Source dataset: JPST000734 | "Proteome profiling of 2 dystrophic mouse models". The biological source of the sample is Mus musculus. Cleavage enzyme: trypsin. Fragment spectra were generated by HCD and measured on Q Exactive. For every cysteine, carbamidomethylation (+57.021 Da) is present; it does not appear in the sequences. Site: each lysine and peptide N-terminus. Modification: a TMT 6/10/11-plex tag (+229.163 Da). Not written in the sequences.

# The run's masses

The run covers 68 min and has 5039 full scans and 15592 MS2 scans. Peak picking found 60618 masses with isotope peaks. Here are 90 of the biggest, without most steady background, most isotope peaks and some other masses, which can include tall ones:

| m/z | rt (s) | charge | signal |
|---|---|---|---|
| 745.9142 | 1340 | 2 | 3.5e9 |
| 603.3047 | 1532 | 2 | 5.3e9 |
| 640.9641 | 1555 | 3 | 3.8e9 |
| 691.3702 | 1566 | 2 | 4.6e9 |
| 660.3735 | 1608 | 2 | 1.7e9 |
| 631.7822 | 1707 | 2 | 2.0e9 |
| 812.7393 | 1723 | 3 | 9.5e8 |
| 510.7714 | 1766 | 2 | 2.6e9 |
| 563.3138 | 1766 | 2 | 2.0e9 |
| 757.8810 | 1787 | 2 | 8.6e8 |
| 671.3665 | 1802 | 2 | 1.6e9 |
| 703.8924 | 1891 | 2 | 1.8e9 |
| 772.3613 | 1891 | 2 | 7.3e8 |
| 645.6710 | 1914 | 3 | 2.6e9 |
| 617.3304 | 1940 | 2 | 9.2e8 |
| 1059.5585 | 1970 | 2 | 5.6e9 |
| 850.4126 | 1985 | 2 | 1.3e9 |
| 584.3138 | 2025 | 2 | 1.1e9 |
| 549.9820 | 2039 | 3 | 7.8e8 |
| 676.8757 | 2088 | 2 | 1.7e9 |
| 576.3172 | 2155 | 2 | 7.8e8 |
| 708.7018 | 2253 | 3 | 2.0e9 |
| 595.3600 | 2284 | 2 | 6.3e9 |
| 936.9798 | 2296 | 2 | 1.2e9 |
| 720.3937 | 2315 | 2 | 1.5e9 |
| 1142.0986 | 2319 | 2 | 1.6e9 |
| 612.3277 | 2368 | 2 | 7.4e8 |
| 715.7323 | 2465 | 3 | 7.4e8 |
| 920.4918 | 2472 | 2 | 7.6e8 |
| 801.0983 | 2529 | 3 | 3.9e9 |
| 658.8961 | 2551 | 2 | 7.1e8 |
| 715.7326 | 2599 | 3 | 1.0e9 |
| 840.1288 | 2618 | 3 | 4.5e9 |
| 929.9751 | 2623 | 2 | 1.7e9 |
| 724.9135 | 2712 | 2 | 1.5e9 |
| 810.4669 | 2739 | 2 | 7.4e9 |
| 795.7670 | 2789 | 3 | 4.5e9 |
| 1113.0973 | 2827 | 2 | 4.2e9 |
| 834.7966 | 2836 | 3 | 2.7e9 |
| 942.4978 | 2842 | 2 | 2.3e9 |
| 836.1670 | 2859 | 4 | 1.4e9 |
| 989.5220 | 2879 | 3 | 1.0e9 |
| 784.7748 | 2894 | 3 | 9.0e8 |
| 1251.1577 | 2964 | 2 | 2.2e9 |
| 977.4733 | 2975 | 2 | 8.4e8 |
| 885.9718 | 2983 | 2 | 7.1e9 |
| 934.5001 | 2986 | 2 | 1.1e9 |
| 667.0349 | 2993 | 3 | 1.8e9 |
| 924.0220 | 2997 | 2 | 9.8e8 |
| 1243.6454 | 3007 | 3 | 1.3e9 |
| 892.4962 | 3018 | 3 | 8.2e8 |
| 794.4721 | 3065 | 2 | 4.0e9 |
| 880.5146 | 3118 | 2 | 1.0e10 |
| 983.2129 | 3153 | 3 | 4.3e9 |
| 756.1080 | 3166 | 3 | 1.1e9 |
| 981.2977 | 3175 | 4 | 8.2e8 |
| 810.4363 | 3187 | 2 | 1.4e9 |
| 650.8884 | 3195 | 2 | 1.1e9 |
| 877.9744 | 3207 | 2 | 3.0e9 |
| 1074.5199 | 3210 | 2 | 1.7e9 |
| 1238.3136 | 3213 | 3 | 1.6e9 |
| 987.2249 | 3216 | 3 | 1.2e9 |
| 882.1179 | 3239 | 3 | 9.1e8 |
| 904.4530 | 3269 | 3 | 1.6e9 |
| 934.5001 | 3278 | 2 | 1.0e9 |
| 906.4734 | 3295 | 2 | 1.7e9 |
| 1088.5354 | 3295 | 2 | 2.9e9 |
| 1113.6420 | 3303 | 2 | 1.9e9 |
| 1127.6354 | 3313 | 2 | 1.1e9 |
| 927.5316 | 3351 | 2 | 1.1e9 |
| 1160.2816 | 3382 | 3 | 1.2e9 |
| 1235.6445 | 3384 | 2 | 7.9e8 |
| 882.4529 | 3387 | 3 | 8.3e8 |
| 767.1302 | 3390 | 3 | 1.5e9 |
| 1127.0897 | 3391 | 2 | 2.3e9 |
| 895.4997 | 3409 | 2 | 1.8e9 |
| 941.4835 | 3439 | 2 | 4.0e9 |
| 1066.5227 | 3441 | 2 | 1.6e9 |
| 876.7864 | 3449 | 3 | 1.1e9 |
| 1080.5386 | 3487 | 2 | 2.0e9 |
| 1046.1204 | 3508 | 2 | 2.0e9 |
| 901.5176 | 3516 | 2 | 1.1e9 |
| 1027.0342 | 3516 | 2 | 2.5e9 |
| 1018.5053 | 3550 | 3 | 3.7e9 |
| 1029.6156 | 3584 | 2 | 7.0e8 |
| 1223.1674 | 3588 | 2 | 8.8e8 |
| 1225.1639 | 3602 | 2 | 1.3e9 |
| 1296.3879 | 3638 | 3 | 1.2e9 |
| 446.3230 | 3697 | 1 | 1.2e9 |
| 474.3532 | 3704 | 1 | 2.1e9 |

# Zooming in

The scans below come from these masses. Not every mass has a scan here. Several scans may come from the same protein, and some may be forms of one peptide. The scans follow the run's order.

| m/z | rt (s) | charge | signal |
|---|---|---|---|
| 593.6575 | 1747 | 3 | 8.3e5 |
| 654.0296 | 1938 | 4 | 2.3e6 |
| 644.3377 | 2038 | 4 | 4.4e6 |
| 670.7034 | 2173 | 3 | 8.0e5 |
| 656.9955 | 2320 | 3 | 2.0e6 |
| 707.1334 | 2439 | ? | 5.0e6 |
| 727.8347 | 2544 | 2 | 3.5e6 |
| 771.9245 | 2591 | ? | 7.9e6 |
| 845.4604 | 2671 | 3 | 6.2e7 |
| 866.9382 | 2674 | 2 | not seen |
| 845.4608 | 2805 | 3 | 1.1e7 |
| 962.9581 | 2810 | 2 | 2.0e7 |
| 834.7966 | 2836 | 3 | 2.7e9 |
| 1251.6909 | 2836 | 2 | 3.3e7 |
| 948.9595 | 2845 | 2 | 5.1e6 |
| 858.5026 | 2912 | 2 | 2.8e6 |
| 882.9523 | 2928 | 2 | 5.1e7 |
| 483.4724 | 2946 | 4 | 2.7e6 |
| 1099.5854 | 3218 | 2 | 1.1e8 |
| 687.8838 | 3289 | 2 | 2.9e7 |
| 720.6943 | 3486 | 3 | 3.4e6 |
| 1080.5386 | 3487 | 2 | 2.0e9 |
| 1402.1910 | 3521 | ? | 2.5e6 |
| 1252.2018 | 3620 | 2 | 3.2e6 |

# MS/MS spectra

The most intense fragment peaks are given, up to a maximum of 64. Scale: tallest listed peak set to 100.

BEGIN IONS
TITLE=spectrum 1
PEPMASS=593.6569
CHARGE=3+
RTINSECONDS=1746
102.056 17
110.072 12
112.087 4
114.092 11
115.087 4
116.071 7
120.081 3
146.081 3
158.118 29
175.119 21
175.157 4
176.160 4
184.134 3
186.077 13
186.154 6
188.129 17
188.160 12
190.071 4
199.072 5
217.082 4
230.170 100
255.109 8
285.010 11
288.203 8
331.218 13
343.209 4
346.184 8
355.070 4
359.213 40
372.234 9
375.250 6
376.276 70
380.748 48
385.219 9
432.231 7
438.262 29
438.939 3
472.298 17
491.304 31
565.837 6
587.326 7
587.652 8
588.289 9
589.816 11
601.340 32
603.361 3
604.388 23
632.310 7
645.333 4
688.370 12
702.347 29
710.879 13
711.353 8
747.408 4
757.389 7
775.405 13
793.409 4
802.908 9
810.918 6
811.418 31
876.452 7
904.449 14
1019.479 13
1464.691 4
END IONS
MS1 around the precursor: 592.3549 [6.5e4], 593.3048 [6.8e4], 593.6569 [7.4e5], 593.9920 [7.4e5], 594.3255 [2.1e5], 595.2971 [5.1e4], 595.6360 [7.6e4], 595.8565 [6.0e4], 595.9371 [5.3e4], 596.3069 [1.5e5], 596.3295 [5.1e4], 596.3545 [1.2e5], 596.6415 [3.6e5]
Labelled peaks: 376.276 y1, 491.304 y2, 604.388 y3, 380.748 y4++, 438.262 y5++, 589.816 y8++, 710.879 y10++, 359.213 b1, 472.298 b2, 601.340 b3, 688.370 b4, 775.405 b5, 904.449 b6, 1019.479 b7, 588.289 b8++, 702.347 b10++, 372.234 y4-NH3++, 645.333 y9-H2O++, 757.389 b5-H2O, 331.218 a1, 747.408 a5, 876.452 a6, 587.652 p-H2O+++, 199.072 int. ES-H2O, 217.082 int. ES, 385.219 int. DRL, 102.056 imm(E), 112.087 imm(R-NH3), 230.170 tag ion
Peptide call: ELESSEDRLDK - 99%

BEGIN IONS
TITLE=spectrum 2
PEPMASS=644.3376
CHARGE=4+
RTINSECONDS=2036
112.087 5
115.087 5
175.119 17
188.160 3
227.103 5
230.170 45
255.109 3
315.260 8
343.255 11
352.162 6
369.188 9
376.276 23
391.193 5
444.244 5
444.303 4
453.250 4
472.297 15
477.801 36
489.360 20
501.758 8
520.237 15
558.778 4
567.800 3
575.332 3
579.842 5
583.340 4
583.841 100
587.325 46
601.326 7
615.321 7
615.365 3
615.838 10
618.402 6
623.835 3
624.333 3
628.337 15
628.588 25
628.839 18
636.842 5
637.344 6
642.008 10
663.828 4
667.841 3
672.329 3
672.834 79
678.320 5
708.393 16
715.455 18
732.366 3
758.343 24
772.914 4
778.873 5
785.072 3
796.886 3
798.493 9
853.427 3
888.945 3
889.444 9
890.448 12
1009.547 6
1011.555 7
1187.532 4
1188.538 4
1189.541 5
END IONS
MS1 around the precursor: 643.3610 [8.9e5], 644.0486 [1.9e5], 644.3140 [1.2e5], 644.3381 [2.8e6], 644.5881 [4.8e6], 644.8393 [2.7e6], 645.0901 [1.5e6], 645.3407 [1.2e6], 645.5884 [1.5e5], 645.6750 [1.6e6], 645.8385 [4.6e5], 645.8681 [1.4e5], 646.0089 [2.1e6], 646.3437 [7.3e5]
Labelled peaks: 376.276 y1, 489.360 y2, 618.402 y3, 715.455 y4, 615.838 y8++, 343.255 b1, 472.297 b2, 587.325 b3, 444.244 b6++, 501.758 b7++, 558.778 b8++, 615.321 b9++, 672.834 b10++, 778.873 b12++, 798.493 y5-CH4SO, 583.841 y8-CH4SO++, 663.828 b10-H2O++, 315.260 a1, 444.303 a2, 628.337 p-CH4SO++++, 369.188 int. PDR, 112.087 imm(R-NH3), 230.170 tag ion, 628.588 p-CH4SO++++ 13C, 628.839 p-CH4SO++++ 13C2
Peptide call: LEDSGRN[+0.9840]NLDPDRM[+15.9949]PEIK - 90%; alternatively LEDSGRNN[+0.9840]LDPDRM[+15.9949]PEIK - 5%

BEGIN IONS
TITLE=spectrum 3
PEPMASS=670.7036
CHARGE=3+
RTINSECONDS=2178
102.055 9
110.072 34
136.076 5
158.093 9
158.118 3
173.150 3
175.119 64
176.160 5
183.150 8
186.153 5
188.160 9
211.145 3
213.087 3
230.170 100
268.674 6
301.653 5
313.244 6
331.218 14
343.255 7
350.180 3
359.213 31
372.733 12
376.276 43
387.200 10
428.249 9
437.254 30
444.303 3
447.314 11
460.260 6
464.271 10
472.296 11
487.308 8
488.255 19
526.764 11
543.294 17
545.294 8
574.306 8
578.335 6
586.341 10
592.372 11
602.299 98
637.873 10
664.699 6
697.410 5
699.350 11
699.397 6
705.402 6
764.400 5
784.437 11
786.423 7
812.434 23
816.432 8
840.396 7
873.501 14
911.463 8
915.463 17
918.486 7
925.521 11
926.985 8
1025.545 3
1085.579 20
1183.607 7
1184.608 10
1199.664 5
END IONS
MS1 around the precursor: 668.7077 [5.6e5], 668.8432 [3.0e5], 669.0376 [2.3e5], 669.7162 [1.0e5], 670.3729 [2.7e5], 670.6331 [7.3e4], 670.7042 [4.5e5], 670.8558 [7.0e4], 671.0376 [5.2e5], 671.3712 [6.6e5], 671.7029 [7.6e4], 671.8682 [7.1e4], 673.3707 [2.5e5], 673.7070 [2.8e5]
Labelled peaks: 175.119 y1, 387.200 y3, 372.733 y4++, 873.501 y5, 437.254 y5++, 1085.579 y7, 543.294 y7++, 359.213 b1, 488.255 b2, 602.299 b3, 699.350 b4, 812.434 b5, 925.521 b6, 918.486 b12++, 158.093 y1-NH3, 428.249 y5-H2O++, 331.218 a1, 460.260 a2, 574.306 a3, 784.437 a5, 664.699 p-H2O+++, 183.150 int. PL-CO, 211.145 int. PL, 213.087 int. PD, 487.308 int. EK, 911.463 int. PDEKPD, 102.055 imm(E), 230.170 tag ion
Peptide call: EENPLLPDEKPDR - 99%

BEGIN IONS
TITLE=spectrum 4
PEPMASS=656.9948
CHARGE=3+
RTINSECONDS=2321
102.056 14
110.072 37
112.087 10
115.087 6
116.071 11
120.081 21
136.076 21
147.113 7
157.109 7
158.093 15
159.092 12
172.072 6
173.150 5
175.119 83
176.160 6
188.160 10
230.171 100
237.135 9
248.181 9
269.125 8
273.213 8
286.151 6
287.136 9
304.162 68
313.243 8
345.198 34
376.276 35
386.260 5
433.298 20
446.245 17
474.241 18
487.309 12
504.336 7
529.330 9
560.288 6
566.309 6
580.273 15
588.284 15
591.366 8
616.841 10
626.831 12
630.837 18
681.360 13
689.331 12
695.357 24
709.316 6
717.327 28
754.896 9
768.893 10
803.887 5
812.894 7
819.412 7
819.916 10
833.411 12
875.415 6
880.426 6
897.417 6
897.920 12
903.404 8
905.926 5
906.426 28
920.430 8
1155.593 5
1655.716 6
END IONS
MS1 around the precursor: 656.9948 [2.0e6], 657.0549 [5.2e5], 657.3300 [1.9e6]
Labelled peaks: 175.119 y1, 304.162 y2, 580.273 y4, 709.316 y5, 626.831 y7++, 812.894 y10++, 345.198 b1, 474.241 b2, 588.284 b3, 717.327 b4, 903.404 b5, 630.837 b6++, 695.357 b7++, 768.893 b8++, 833.411 b9++, 157.109 y1-H2O, 158.093 y1-NH3, 286.151 y2-H2O, 287.136 y2-NH3, 803.887 y10-H2O++, 446.245 a2, 560.288 a3, 689.331 a4, 875.415 a5, 487.309 int. KE, 102.056 imm(E), 112.087 imm(R-NH3), 120.081 imm(F), 159.092 imm(W), 230.171 tag ion
Peptide call: DENEWKEFEQ[+0.9840]R - 99%

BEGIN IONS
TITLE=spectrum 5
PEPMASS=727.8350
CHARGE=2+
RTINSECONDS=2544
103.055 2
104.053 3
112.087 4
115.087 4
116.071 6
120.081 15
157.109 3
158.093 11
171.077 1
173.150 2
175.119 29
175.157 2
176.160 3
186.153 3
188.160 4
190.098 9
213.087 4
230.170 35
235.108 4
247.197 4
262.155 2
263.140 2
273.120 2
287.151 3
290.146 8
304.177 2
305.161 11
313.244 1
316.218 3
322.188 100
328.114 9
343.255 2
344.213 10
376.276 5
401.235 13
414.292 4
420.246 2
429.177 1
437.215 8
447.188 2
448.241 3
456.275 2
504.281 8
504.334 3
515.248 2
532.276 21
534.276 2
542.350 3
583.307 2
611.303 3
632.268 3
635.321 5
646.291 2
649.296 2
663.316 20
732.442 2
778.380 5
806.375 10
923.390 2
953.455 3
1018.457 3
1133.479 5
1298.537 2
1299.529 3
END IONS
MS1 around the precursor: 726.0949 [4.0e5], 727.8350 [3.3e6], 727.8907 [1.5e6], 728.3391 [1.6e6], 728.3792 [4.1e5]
Labelled peaks: no assignments
Peptide call: no reliable match

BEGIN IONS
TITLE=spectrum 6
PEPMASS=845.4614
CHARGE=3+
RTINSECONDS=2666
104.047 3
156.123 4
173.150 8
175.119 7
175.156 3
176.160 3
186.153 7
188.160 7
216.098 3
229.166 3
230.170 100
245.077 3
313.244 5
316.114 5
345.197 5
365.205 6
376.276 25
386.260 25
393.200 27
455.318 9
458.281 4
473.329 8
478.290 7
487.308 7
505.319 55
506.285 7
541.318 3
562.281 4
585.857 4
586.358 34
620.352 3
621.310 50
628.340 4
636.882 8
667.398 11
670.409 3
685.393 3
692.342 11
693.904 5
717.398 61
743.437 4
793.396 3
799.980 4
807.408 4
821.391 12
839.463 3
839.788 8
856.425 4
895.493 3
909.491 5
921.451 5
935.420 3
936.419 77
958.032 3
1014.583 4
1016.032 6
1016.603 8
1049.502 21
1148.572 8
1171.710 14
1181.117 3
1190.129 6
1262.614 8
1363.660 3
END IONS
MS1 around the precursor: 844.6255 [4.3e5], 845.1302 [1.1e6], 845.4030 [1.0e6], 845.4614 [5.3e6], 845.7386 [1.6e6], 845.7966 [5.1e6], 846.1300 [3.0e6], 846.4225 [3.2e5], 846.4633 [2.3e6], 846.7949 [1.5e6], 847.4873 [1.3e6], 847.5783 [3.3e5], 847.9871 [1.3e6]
Labelled peaks: 376.276 y1, 505.319 y2, 717.398 y4, 1171.710 y6, 586.358 y6++, 636.882 y7++, 693.904 y8++, 743.437 y9++, 799.980 y10++, 393.200 b1, 506.285 b2, 621.310 b3, 692.342 b4, 821.391 b5, 936.419 b6, 1049.502 b7, 1148.572 b8, 1262.614 b9, 1363.660 b10, 909.491 b12++, 487.308 y2-H2O, 685.393 y8-NH3++, 365.205 a1, 478.290 a2, 793.396 a5, 839.463 p-H2O+++, 839.788 p-NH3+++, 216.098 int. NT, 245.077 int. ED, 316.114 int. DAE, 455.318 int. PK, 667.398 int. PKPD, 670.409 int. NTPK, 230.170 tag ion
Peptide call: M[+31.9898]LDAEDIVNTPKPDEK - 90%

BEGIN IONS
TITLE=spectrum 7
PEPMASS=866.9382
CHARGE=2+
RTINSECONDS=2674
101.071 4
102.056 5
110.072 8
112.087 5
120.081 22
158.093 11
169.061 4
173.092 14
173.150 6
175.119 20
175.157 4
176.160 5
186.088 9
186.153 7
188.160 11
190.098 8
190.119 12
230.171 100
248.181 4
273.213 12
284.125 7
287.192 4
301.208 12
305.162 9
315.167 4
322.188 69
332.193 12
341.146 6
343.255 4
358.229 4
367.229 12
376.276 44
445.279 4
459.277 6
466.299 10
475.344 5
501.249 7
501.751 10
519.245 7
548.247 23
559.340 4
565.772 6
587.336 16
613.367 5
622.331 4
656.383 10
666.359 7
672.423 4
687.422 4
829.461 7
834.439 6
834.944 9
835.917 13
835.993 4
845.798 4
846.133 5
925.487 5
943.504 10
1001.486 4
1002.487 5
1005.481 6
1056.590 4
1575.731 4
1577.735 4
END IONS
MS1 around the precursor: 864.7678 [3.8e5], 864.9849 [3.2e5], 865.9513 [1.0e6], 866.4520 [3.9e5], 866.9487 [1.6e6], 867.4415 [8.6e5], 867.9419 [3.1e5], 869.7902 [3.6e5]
Labelled peaks: 175.119 y1, 322.188 y2, 548.247 y4, 301.208 b1, 358.229 b2, 459.277 b3, 587.336 b4, 829.461 b6, 943.504 b7, 1056.590 b8, 158.093 y1-NH3, 305.162 y2-NH3, 925.487 b7-H2O, 273.213 a1, 559.340 a4, 101.071 imm(Q), 102.056 imm(E), 112.087 imm(R-NH3), 120.081 imm(F), 230.171 tag ion
Peptide call: AGTQIENIEED[-18.0106]FR - 75%; alternatively AGTQIENIEE[-18.0106]DFR - 10%

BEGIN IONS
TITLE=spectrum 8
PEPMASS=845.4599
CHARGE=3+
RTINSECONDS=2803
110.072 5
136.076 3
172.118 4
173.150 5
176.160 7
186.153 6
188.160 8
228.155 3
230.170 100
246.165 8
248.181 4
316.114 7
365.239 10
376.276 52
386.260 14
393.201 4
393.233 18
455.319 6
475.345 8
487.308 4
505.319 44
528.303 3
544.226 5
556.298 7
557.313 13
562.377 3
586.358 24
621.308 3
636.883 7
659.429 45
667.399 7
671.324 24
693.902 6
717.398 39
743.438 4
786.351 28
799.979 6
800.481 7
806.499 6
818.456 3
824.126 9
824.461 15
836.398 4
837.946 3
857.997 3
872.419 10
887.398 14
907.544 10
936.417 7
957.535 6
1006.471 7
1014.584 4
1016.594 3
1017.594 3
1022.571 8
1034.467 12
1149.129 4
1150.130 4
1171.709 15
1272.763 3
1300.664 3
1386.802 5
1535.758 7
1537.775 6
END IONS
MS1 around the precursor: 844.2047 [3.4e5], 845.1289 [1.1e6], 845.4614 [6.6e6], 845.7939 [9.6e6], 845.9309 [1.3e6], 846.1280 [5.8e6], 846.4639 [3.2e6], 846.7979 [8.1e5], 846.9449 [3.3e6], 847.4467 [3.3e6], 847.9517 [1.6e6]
Same precursor as scan 6, but 2 min later. Recurring here: scan 6's y2, y4, y6, y6++, y7++, y8++, y9++ and y10++.
Labelled peaks: 376.276 y1, 505.319 y2, 717.398 y4, 1171.709 y6, 586.358 y6++, 1272.763 y7, 636.883 y7++, 1386.802 y8, 693.902 y8++, 743.438 y9++, 799.979 y10++, 957.535 y13++, 393.201 b1, 621.308 b3, 936.417 b6, 487.308 y2-H2O, 316.114 int. DAE, 667.399 int. PKPD, 230.170 tag ion, 800.481 y10++ 13C
Peptide call: M[+31.9898]LDAEDIVNTPKPDEK - 90%

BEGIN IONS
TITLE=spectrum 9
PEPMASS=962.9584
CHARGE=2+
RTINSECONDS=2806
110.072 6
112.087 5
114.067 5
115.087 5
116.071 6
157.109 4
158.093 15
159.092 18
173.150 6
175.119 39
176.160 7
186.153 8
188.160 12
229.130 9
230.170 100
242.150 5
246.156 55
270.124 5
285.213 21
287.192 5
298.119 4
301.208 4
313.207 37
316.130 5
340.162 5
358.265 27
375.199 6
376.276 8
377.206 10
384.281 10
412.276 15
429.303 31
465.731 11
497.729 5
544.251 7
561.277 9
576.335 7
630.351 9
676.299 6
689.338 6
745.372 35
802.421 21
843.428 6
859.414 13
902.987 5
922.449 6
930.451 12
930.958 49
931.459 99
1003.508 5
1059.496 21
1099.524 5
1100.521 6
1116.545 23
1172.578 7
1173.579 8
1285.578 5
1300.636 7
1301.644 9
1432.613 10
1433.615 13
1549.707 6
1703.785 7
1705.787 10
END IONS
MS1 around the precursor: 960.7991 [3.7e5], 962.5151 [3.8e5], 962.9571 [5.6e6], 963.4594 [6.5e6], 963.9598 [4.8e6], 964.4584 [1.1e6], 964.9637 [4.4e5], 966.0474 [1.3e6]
Labelled peaks: 175.119 y1, 246.156 y2, 375.199 y3, 561.277 y4, 689.338 y5, 802.421 y6, 931.459 y7, 1116.545 y9, 377.206 b1, 157.109 y1-H2O, 158.093 y1-NH3, 229.130 y2-NH3, 544.251 y4-NH3, 1099.524 y9-NH3, 1432.613 y11-NH3, 412.276 b2-CH4SO, 745.372 b4-CH4SO, 859.414 b5-CH4SO, 930.451 b6-CH4SO, 1059.496 b7-CH4SO, 1172.578 b8-CH4SO, 1300.636 b9-CH4SO, 930.958 p-CH4SO++, 112.087 imm(R-NH3), 159.092 imm(W), 230.170 tag ion, 1100.521 y9-NH3 13C, 1173.579 b8-CH4SO 13C, 1301.644 b9-CH4SO 13C, 1433.615 y11-NH3 13C
Peptide call: M[+15.9949]VW[+31.9898]DNAEIQWEAR - 85%

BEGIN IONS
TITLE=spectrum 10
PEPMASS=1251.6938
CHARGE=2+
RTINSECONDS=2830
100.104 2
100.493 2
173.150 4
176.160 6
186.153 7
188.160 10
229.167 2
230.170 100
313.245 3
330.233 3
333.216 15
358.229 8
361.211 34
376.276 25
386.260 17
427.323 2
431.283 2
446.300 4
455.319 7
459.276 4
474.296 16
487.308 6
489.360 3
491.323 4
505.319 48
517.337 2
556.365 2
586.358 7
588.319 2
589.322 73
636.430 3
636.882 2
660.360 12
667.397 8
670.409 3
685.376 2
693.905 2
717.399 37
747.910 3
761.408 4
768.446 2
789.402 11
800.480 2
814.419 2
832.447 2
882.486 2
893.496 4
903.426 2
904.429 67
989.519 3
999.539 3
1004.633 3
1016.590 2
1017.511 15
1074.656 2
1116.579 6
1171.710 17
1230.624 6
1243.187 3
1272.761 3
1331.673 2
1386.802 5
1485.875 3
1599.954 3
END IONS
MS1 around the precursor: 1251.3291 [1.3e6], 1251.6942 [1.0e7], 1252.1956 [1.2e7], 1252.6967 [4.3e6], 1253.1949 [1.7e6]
Against scan 8, this peptide measures about 31.98 Da lighter. Shared peaks include that scan's y1, y2, y4, y6, y7, y8 and y8++. Shifted by that mass: scan 8's b1 to 361.211, b3 to 589.322, b6 to 904.429.
Labelled peaks: 376.276 y1, 505.319 y2, 717.399 y4, 1074.656 y5, 1171.710 y6, 1272.761 y7, 1386.802 y8, 693.905 y8++, 1485.875 y9, 361.211 b1, 474.296 b2, 589.322 b3, 660.360 b4, 789.402 b5, 904.429 b6, 1017.511 b7, 1116.579 b8, 1230.624 b9, 1331.673 b10, 893.496 b12++, 999.539 b14++, 487.308 y2-H2O, 333.216 a1, 446.300 a2, 761.408 a5, 989.519 a7, 1243.187 p-NH3++, 427.323 int. PK-CO, 455.319 int. PK, 556.365 int. TPK, 667.397 int. PKPD, 670.409 int. NTPK, 230.170 tag ion
Peptide call: MLDAEDIVNTPKPDEK - 99%
Likely interfering peptide: QTPEEPPKEAPPEDQSPTAEEPTGIFLK (3+), giving 459.276 b2, 489.360 y2, 636.430 y3, 685.376 b4, 814.419 b5, 1004.633 y7

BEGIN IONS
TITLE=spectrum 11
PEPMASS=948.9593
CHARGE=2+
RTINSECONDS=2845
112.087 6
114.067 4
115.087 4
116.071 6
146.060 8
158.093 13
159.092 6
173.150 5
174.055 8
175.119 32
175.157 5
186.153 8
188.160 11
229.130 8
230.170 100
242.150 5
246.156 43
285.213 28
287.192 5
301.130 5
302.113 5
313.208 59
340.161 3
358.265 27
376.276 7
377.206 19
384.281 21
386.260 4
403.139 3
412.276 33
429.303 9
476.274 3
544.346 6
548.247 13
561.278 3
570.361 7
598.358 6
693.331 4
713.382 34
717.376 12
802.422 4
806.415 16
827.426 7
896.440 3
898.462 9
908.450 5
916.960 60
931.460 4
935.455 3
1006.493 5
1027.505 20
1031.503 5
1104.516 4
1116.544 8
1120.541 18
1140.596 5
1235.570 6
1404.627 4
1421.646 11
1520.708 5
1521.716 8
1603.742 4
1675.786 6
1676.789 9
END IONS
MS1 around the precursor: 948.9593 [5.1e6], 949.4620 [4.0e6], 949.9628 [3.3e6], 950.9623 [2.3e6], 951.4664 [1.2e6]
Relative to scan 9, this peptide measures about 28.00 Da lighter. Recurring here: that scan's b1, y1 and y2.
Labelled peaks: 175.119 y1, 246.156 y2, 693.331 y5, 806.415 y6, 935.455 y7, 1006.493 y8, 1120.541 y9, 1235.570 y10, 1421.646 y11, 1520.708 y12, 377.206 b1, 476.274 b2, 158.093 y1-NH3, 229.130 y2-NH3, 548.247 y4-NH3, 1404.627 y11-NH3, 412.276 b2-CH4SO, 598.358 b3-CH4SO, 713.382 b4-CH4SO, 827.426 b5-CH4SO, 898.462 b6-CH4SO, 1027.505 b7-CH4SO, 1140.596 b8-CH4SO, 916.960 p-CH4SO++, 112.087 imm(R-NH3), 159.092 imm(W), 230.170 tag ion, 1521.716 y12 13C
Peptide call: M[+15.9949]VWDNAEIQW[+3.9949]EAR - 80%

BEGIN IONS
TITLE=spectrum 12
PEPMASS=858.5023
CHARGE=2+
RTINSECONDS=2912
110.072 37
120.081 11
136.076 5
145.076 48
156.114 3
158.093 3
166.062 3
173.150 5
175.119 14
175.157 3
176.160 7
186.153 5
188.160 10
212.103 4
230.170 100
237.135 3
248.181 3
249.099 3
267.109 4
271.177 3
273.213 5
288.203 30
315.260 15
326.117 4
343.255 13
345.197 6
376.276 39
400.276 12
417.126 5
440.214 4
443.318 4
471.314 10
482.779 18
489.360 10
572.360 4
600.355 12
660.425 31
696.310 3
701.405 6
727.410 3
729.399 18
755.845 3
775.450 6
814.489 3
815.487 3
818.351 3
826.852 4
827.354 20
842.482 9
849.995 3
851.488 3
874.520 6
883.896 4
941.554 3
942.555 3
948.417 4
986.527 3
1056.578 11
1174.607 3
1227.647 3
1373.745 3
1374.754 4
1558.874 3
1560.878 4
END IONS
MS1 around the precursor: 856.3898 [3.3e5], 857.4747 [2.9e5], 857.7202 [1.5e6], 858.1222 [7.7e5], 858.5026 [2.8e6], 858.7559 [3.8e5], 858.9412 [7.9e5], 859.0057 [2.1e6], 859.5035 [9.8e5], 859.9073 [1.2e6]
Labelled peaks: 376.276 y1, 489.360 y2, 660.425 y4, 775.450 y5, 874.520 y6, 1373.745 y11, 343.255 b1, 400.276 b2, 471.314 b3, 600.355 b4, 729.399 b5, 842.482 b6, 941.554 b7, 1056.578 b8, 1227.647 b10, 315.260 a1, 443.318 a3, 572.360 a4, 701.405 a5, 814.489 a6, 849.995 p-NH3++, 230.170 tag ion, 815.487 a6 13C, 942.555 b7 13C, 1374.754 y11 13C
Peptide call: IGAEEIVDGNLK - 99%

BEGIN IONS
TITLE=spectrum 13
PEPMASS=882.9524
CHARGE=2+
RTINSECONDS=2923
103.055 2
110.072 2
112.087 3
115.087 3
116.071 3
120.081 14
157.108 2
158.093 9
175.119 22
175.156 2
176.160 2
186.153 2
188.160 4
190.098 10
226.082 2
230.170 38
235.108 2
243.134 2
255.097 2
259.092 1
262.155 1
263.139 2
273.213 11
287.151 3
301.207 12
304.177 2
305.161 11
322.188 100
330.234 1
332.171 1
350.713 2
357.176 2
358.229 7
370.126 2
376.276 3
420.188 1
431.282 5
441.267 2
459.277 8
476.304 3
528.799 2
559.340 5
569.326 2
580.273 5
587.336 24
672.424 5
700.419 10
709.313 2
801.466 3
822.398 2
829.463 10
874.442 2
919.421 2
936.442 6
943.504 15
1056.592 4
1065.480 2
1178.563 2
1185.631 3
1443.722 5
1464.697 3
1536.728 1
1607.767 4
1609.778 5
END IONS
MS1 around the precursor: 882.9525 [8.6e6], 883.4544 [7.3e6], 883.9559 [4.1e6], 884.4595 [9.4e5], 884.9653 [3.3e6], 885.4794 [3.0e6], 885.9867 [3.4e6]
Labelled peaks: 175.119 y1, 322.188 y2, 580.273 y4, 709.313 y5, 822.398 y6, 936.442 y7, 1065.480 y8, 1178.563 y9, 1464.697 y12, 301.207 b1, 358.229 b2, 459.277 b3, 587.336 b4, 700.419 b5, 829.463 b6, 943.504 b7, 1056.592 b8, 1185.631 b9, 1443.722 b11, 157.108 y1-H2O, 158.093 y1-NH3, 304.177 y2-H2O, 305.161 y2-NH3, 420.188 y3-NH3, 919.421 y7-NH3, 441.267 b3-H2O, 569.326 b4-H2O, 273.213 a1, 330.234 a2, 431.282 a3, 559.340 a4, 672.424 a5, 801.466 a6, 874.442 p-NH3++, 243.134 int. IE, 259.092 int. E[+14.0157]D, 357.176 int. IEN, 112.087 imm(R-NH3), 120.081 imm(F), 230.170 tag ion
Peptide call: AGTQIENIEE[+14.0157]DFR - 85%

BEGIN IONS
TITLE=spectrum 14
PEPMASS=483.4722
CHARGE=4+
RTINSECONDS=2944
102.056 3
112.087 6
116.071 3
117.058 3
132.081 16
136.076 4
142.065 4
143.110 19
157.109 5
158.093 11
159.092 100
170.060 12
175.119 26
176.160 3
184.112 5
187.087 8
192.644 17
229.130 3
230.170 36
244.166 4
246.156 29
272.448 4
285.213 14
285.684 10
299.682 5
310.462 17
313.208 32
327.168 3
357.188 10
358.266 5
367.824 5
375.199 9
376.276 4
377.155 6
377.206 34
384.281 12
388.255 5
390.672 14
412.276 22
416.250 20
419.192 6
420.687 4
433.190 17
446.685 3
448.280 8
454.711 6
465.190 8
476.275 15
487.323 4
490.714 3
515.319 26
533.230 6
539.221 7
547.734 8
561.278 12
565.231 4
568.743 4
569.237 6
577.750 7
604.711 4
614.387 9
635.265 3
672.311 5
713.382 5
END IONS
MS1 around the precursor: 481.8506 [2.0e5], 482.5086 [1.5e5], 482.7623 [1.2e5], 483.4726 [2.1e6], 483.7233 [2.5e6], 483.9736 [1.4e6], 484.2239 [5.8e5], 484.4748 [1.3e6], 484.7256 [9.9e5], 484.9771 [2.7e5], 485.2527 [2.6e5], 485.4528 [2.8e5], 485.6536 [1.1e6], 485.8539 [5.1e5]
Compared with scan 9, the neutral mass is about 5.96 Da heavier. Recurring here: that scan's b1, y1, y2, y3 and y4.
Labelled peaks: 175.119 y1, 246.156 y2, 375.199 y3, 561.278 y4, 577.750 y9++, 635.265 y10++, 377.206 b1, 476.275 b2, 157.109 y1-H2O, 158.093 y1-NH3, 229.130 y2-NH3, 357.188 y3-H2O, 672.311 y5-NH3, 568.743 y9-H2O++, 569.237 y9-NH3++, 412.276 b2-CH4SO, 713.382 b4-CH4SO, 448.280 a2, 102.056 imm(E), 112.087 imm(R-NH3), 159.092 imm(W), 230.170 tag ion
Peptide call: M[+15.9949]VWDNAEIQWEAR with a calcium ion in place of two protons (+37.947 Da) (unlocalised) - 90%

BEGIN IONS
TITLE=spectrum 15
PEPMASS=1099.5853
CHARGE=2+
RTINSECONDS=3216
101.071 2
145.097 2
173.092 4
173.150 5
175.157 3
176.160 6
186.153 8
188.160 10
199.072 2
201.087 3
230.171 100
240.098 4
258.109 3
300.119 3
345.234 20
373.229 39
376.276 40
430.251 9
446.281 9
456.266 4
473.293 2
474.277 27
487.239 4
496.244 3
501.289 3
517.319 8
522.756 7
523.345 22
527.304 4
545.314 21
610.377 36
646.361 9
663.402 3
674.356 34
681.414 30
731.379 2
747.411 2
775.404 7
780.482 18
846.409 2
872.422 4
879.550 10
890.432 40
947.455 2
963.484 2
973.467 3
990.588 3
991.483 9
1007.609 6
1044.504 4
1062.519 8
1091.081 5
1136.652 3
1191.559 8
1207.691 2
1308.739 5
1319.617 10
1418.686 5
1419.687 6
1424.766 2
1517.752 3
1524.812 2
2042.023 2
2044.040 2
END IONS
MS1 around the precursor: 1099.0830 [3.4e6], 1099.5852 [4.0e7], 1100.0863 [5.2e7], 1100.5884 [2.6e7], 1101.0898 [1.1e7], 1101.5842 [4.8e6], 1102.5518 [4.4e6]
Labelled peaks: 376.276 y1, 523.345 y2, 610.377 y3, 681.414 y4, 780.482 y5, 879.550 y6, 1007.609 y7, 1136.652 y8, 1207.691 y9, 1308.739 y10, 1524.812 y12, 373.229 b1, 474.277 b2, 545.314 b3, 674.356 b4, 775.404 b5, 890.432 b6, 991.483 b7, 1062.519 b8, 1191.559 b9, 1319.617 b10, 1418.686 b11, 1517.752 b12, 663.402 y4-H2O, 990.588 y7-NH3, 646.361 y10-NH3++, 456.266 b2-H2O, 527.304 b3-H2O, 872.422 b6-H2O, 973.467 b7-H2O, 1044.504 b8-H2O, 345.234 a1, 446.281 a2, 517.319 a3, 747.411 a5, 963.484 a7, 1091.081 p-NH3++, 145.097 int. TA-CO, 173.092 int. TA, 201.087 int. AE, 240.098 int. EQ-H2O, 258.109 int. EQ, 101.071 imm(Q), 230.171 tag ion, 1419.687 b11 13C
Peptide call: E[+14.0157]TAETDTAEQVVASFK - 90%

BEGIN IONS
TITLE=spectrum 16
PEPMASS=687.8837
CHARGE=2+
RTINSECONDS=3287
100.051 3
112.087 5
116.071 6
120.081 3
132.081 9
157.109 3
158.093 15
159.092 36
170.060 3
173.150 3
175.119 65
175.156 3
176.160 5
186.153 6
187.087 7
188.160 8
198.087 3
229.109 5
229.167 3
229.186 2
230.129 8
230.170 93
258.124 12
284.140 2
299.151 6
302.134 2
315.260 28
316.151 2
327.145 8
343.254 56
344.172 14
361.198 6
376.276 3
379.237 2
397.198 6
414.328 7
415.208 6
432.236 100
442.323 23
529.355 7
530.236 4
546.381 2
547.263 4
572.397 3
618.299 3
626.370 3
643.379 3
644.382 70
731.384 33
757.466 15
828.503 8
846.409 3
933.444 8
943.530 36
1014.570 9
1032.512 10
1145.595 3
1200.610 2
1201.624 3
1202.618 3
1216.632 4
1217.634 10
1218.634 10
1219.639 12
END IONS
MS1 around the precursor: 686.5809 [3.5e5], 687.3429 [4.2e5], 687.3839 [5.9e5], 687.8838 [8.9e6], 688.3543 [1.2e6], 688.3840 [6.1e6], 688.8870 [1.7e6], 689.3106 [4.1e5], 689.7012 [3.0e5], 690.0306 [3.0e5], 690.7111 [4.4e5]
Labelled peaks: 175.119 y1, 361.198 y2, 432.236 y3, 547.263 y4, 618.299 y5, 731.384 y6, 846.409 y7, 933.444 y8, 1032.512 y9, 343.254 b1, 442.323 b2, 529.355 b3, 644.382 b4, 757.466 b5, 828.503 b6, 943.530 b7, 1014.570 b8, 157.109 y1-H2O, 158.093 y1-NH3, 344.172 y2-NH3, 415.208 y3-NH3, 530.236 y4-NH3, 626.370 b4-H2O, 315.260 a1, 414.328 a2, 230.129 int. AW-CO, 258.124 int. AW, 302.134 int. VSD, 316.151 int. SDI, 112.087 imm(R-NH3), 159.092 imm(W), 230.170 tag ion
Peptide call: LVSDIAN[+0.9840]AWR - 99%

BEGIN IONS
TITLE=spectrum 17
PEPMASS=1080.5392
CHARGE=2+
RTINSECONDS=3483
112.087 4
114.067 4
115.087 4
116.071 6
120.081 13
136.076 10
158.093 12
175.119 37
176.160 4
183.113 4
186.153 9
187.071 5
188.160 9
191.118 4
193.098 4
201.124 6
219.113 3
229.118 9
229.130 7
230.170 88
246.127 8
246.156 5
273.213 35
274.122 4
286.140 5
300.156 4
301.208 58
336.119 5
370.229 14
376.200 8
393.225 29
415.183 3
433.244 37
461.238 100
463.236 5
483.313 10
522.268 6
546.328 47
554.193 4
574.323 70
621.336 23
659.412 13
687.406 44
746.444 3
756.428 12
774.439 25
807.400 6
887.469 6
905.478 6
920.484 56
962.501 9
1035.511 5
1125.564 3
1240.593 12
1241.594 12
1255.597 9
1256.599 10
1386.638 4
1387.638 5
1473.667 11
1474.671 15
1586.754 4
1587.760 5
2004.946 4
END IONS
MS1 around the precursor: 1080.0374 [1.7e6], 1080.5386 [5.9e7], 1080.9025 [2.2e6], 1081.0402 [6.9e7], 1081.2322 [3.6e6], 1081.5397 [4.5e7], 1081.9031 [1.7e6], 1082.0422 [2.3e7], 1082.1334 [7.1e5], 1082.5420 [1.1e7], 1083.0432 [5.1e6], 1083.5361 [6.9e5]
Labelled peaks: 175.119 y1, 246.156 y2, 393.225 y3, 522.268 y4, 621.336 y5, 807.400 y7, 920.484 y8, 1035.511 y9, 1255.597 y11, 1386.638 y12, 1473.667 y13, 1586.754 y14, 301.208 b1, 461.238 b2, 574.323 b3, 687.406 b4, 774.439 b5, 905.478 b6, 962.501 b7, 1125.564 b8, 1240.593 b9, 158.093 y1-NH3, 229.130 y2-NH3, 376.200 y3-NH3, 756.428 b5-H2O, 887.469 b6-H2O, 273.213 a1, 433.244 a2, 546.328 a3, 659.412 a4, 746.444 a5, 183.113 int. IS-H2O, 187.071 int. GE, 191.118 int. FA-CO, 201.124 int. IS, 219.113 int. FA, 229.118 int. DL, 246.127 int. CL-CO, 274.122 int. CL, 286.140 int. DLG, 300.156 int. LGE, 336.119 int. GYD, 415.183 int. DLGE, 112.087 imm(R-NH3), 120.081 imm(F), 136.076 imm(Y), 230.170 tag ion, 1241.594 b9 13C, 1256.599 y11 13C, 1387.638 y12 13C, 1474.671 y13 13C, 1587.760 y14 13C
Peptide call: ACLISMGYDLGEVEFAR - 99%

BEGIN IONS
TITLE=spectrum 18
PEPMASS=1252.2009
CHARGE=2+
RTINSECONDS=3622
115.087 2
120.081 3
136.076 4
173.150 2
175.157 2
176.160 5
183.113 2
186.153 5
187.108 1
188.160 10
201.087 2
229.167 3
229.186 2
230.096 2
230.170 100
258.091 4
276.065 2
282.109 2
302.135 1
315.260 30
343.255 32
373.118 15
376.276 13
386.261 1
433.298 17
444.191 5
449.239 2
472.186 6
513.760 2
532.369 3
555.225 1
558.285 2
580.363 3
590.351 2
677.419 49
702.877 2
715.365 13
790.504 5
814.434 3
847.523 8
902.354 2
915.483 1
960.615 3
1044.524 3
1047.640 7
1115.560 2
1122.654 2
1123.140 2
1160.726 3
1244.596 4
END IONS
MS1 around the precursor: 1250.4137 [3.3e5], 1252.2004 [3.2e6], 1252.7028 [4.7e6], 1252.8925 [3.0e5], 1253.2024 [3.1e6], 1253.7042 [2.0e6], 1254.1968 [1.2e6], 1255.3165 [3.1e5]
Labelled peaks: 376.276 y1, 433.298 y2, 580.363 y3, 677.419 y4, 790.504 y5, 847.523 y6, 960.615 y7, 1047.640 y8, 1160.726 y9, 343.255 b1, 715.365 b4, 814.434 b5, 915.483 b6, 1044.524 b7, 1115.560 b8, 1244.596 b9, 315.260 a1, 201.087 int. EA, 230.096 int. PC-CO, 258.091 int. PC, 276.065 int. CD, 302.135 int. TEA, 373.118 int. PCD, 472.186 int. PCDV, 120.081 imm(F), 230.170 tag ion
Peptide call: IPCDVTEAEVISLGLPFGK - 99%

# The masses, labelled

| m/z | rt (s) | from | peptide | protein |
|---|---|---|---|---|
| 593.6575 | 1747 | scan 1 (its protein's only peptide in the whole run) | ELESSEDRLDK | Luzp1 (rests on one peptide) |
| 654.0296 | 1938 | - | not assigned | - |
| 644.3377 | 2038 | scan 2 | LEDSGRN[+0.9840]NLDPDRM[+15.9949]PEIK (site uncertain) | Art3 |
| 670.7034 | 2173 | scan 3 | EENPLLPDEKPDR | Art3 |
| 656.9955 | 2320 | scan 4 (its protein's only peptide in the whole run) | DENEWKEFEQ[+0.9840]R | Cdv3 (rests on one peptide) |
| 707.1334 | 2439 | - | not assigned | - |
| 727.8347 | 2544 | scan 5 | not assigned | - |
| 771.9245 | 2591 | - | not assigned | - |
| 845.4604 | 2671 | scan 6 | M[+31.9898]LDAEDIVNTPKPDEK | Actn3 |
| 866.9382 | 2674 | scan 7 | AGTQIENIEED[-18.0106]FR (site uncertain) | Actn3 (or a close relative) |
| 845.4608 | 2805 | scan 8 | M[+31.9898]LDAEDIVNTPKPDEK | Actn3 |
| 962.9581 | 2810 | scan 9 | M[+15.9949]VW[+31.9898]DNAEIQWEAR | Art3 |
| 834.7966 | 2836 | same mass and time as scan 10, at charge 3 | MLDAEDIVNTPKPDEK | Actn3 |
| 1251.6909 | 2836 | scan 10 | MLDAEDIVNTPKPDEK | Actn3 |
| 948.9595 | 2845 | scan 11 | M[+15.9949]VWDNAEIQW[+3.9949]EAR (uncertain) | Art3, if the peptide is right |
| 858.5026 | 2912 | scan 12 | IGAEEIVDGNLK | Actn3 |
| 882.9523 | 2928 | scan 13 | AGTQIENIEE[+14.0157]DFR | Actn3 (or a close relative) |
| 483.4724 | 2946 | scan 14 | M[+15.9949]VWDNAEIQWEAR with a calcium ion in place of two protons (+37.947 Da); the site is not settled | Art3 |
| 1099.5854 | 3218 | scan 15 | E[+14.0157]TAETDTAEQVVASFK | Actn3 |
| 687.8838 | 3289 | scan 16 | LVSDIAN[+0.9840]AWR | Actn3 |
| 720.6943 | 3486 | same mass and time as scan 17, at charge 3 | ACLISMGYDLGEVEFAR | Actn3 |
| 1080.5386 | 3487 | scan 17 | ACLISMGYDLGEVEFAR | Actn3 |
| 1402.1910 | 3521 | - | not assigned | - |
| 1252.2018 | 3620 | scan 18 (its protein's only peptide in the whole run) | IPCDVTEAEVISLGLPFGK | Ptbp3 (rests on one peptide) |

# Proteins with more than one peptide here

- Scans 2, 3, 9 and 14: 3 peptides of Ecto-ADP-ribosyltransferase 3 (Art3, Q8R2G4). These scans cover residues 68-80, 288-305 and 310-322 of its 371 residues. Scan 11 may belong here too.
- Scans 6, 7, 8, 10, 12, 13, 15, 16 and 17: 6 peptides of Alpha-actinin-3 (Actn3, O88990). These scans cover residues 61-73, 123-134, 234-249, 373-382, 786-802 and 827-842 of its 900 residues. 1 of the peptides could also come from a close relative.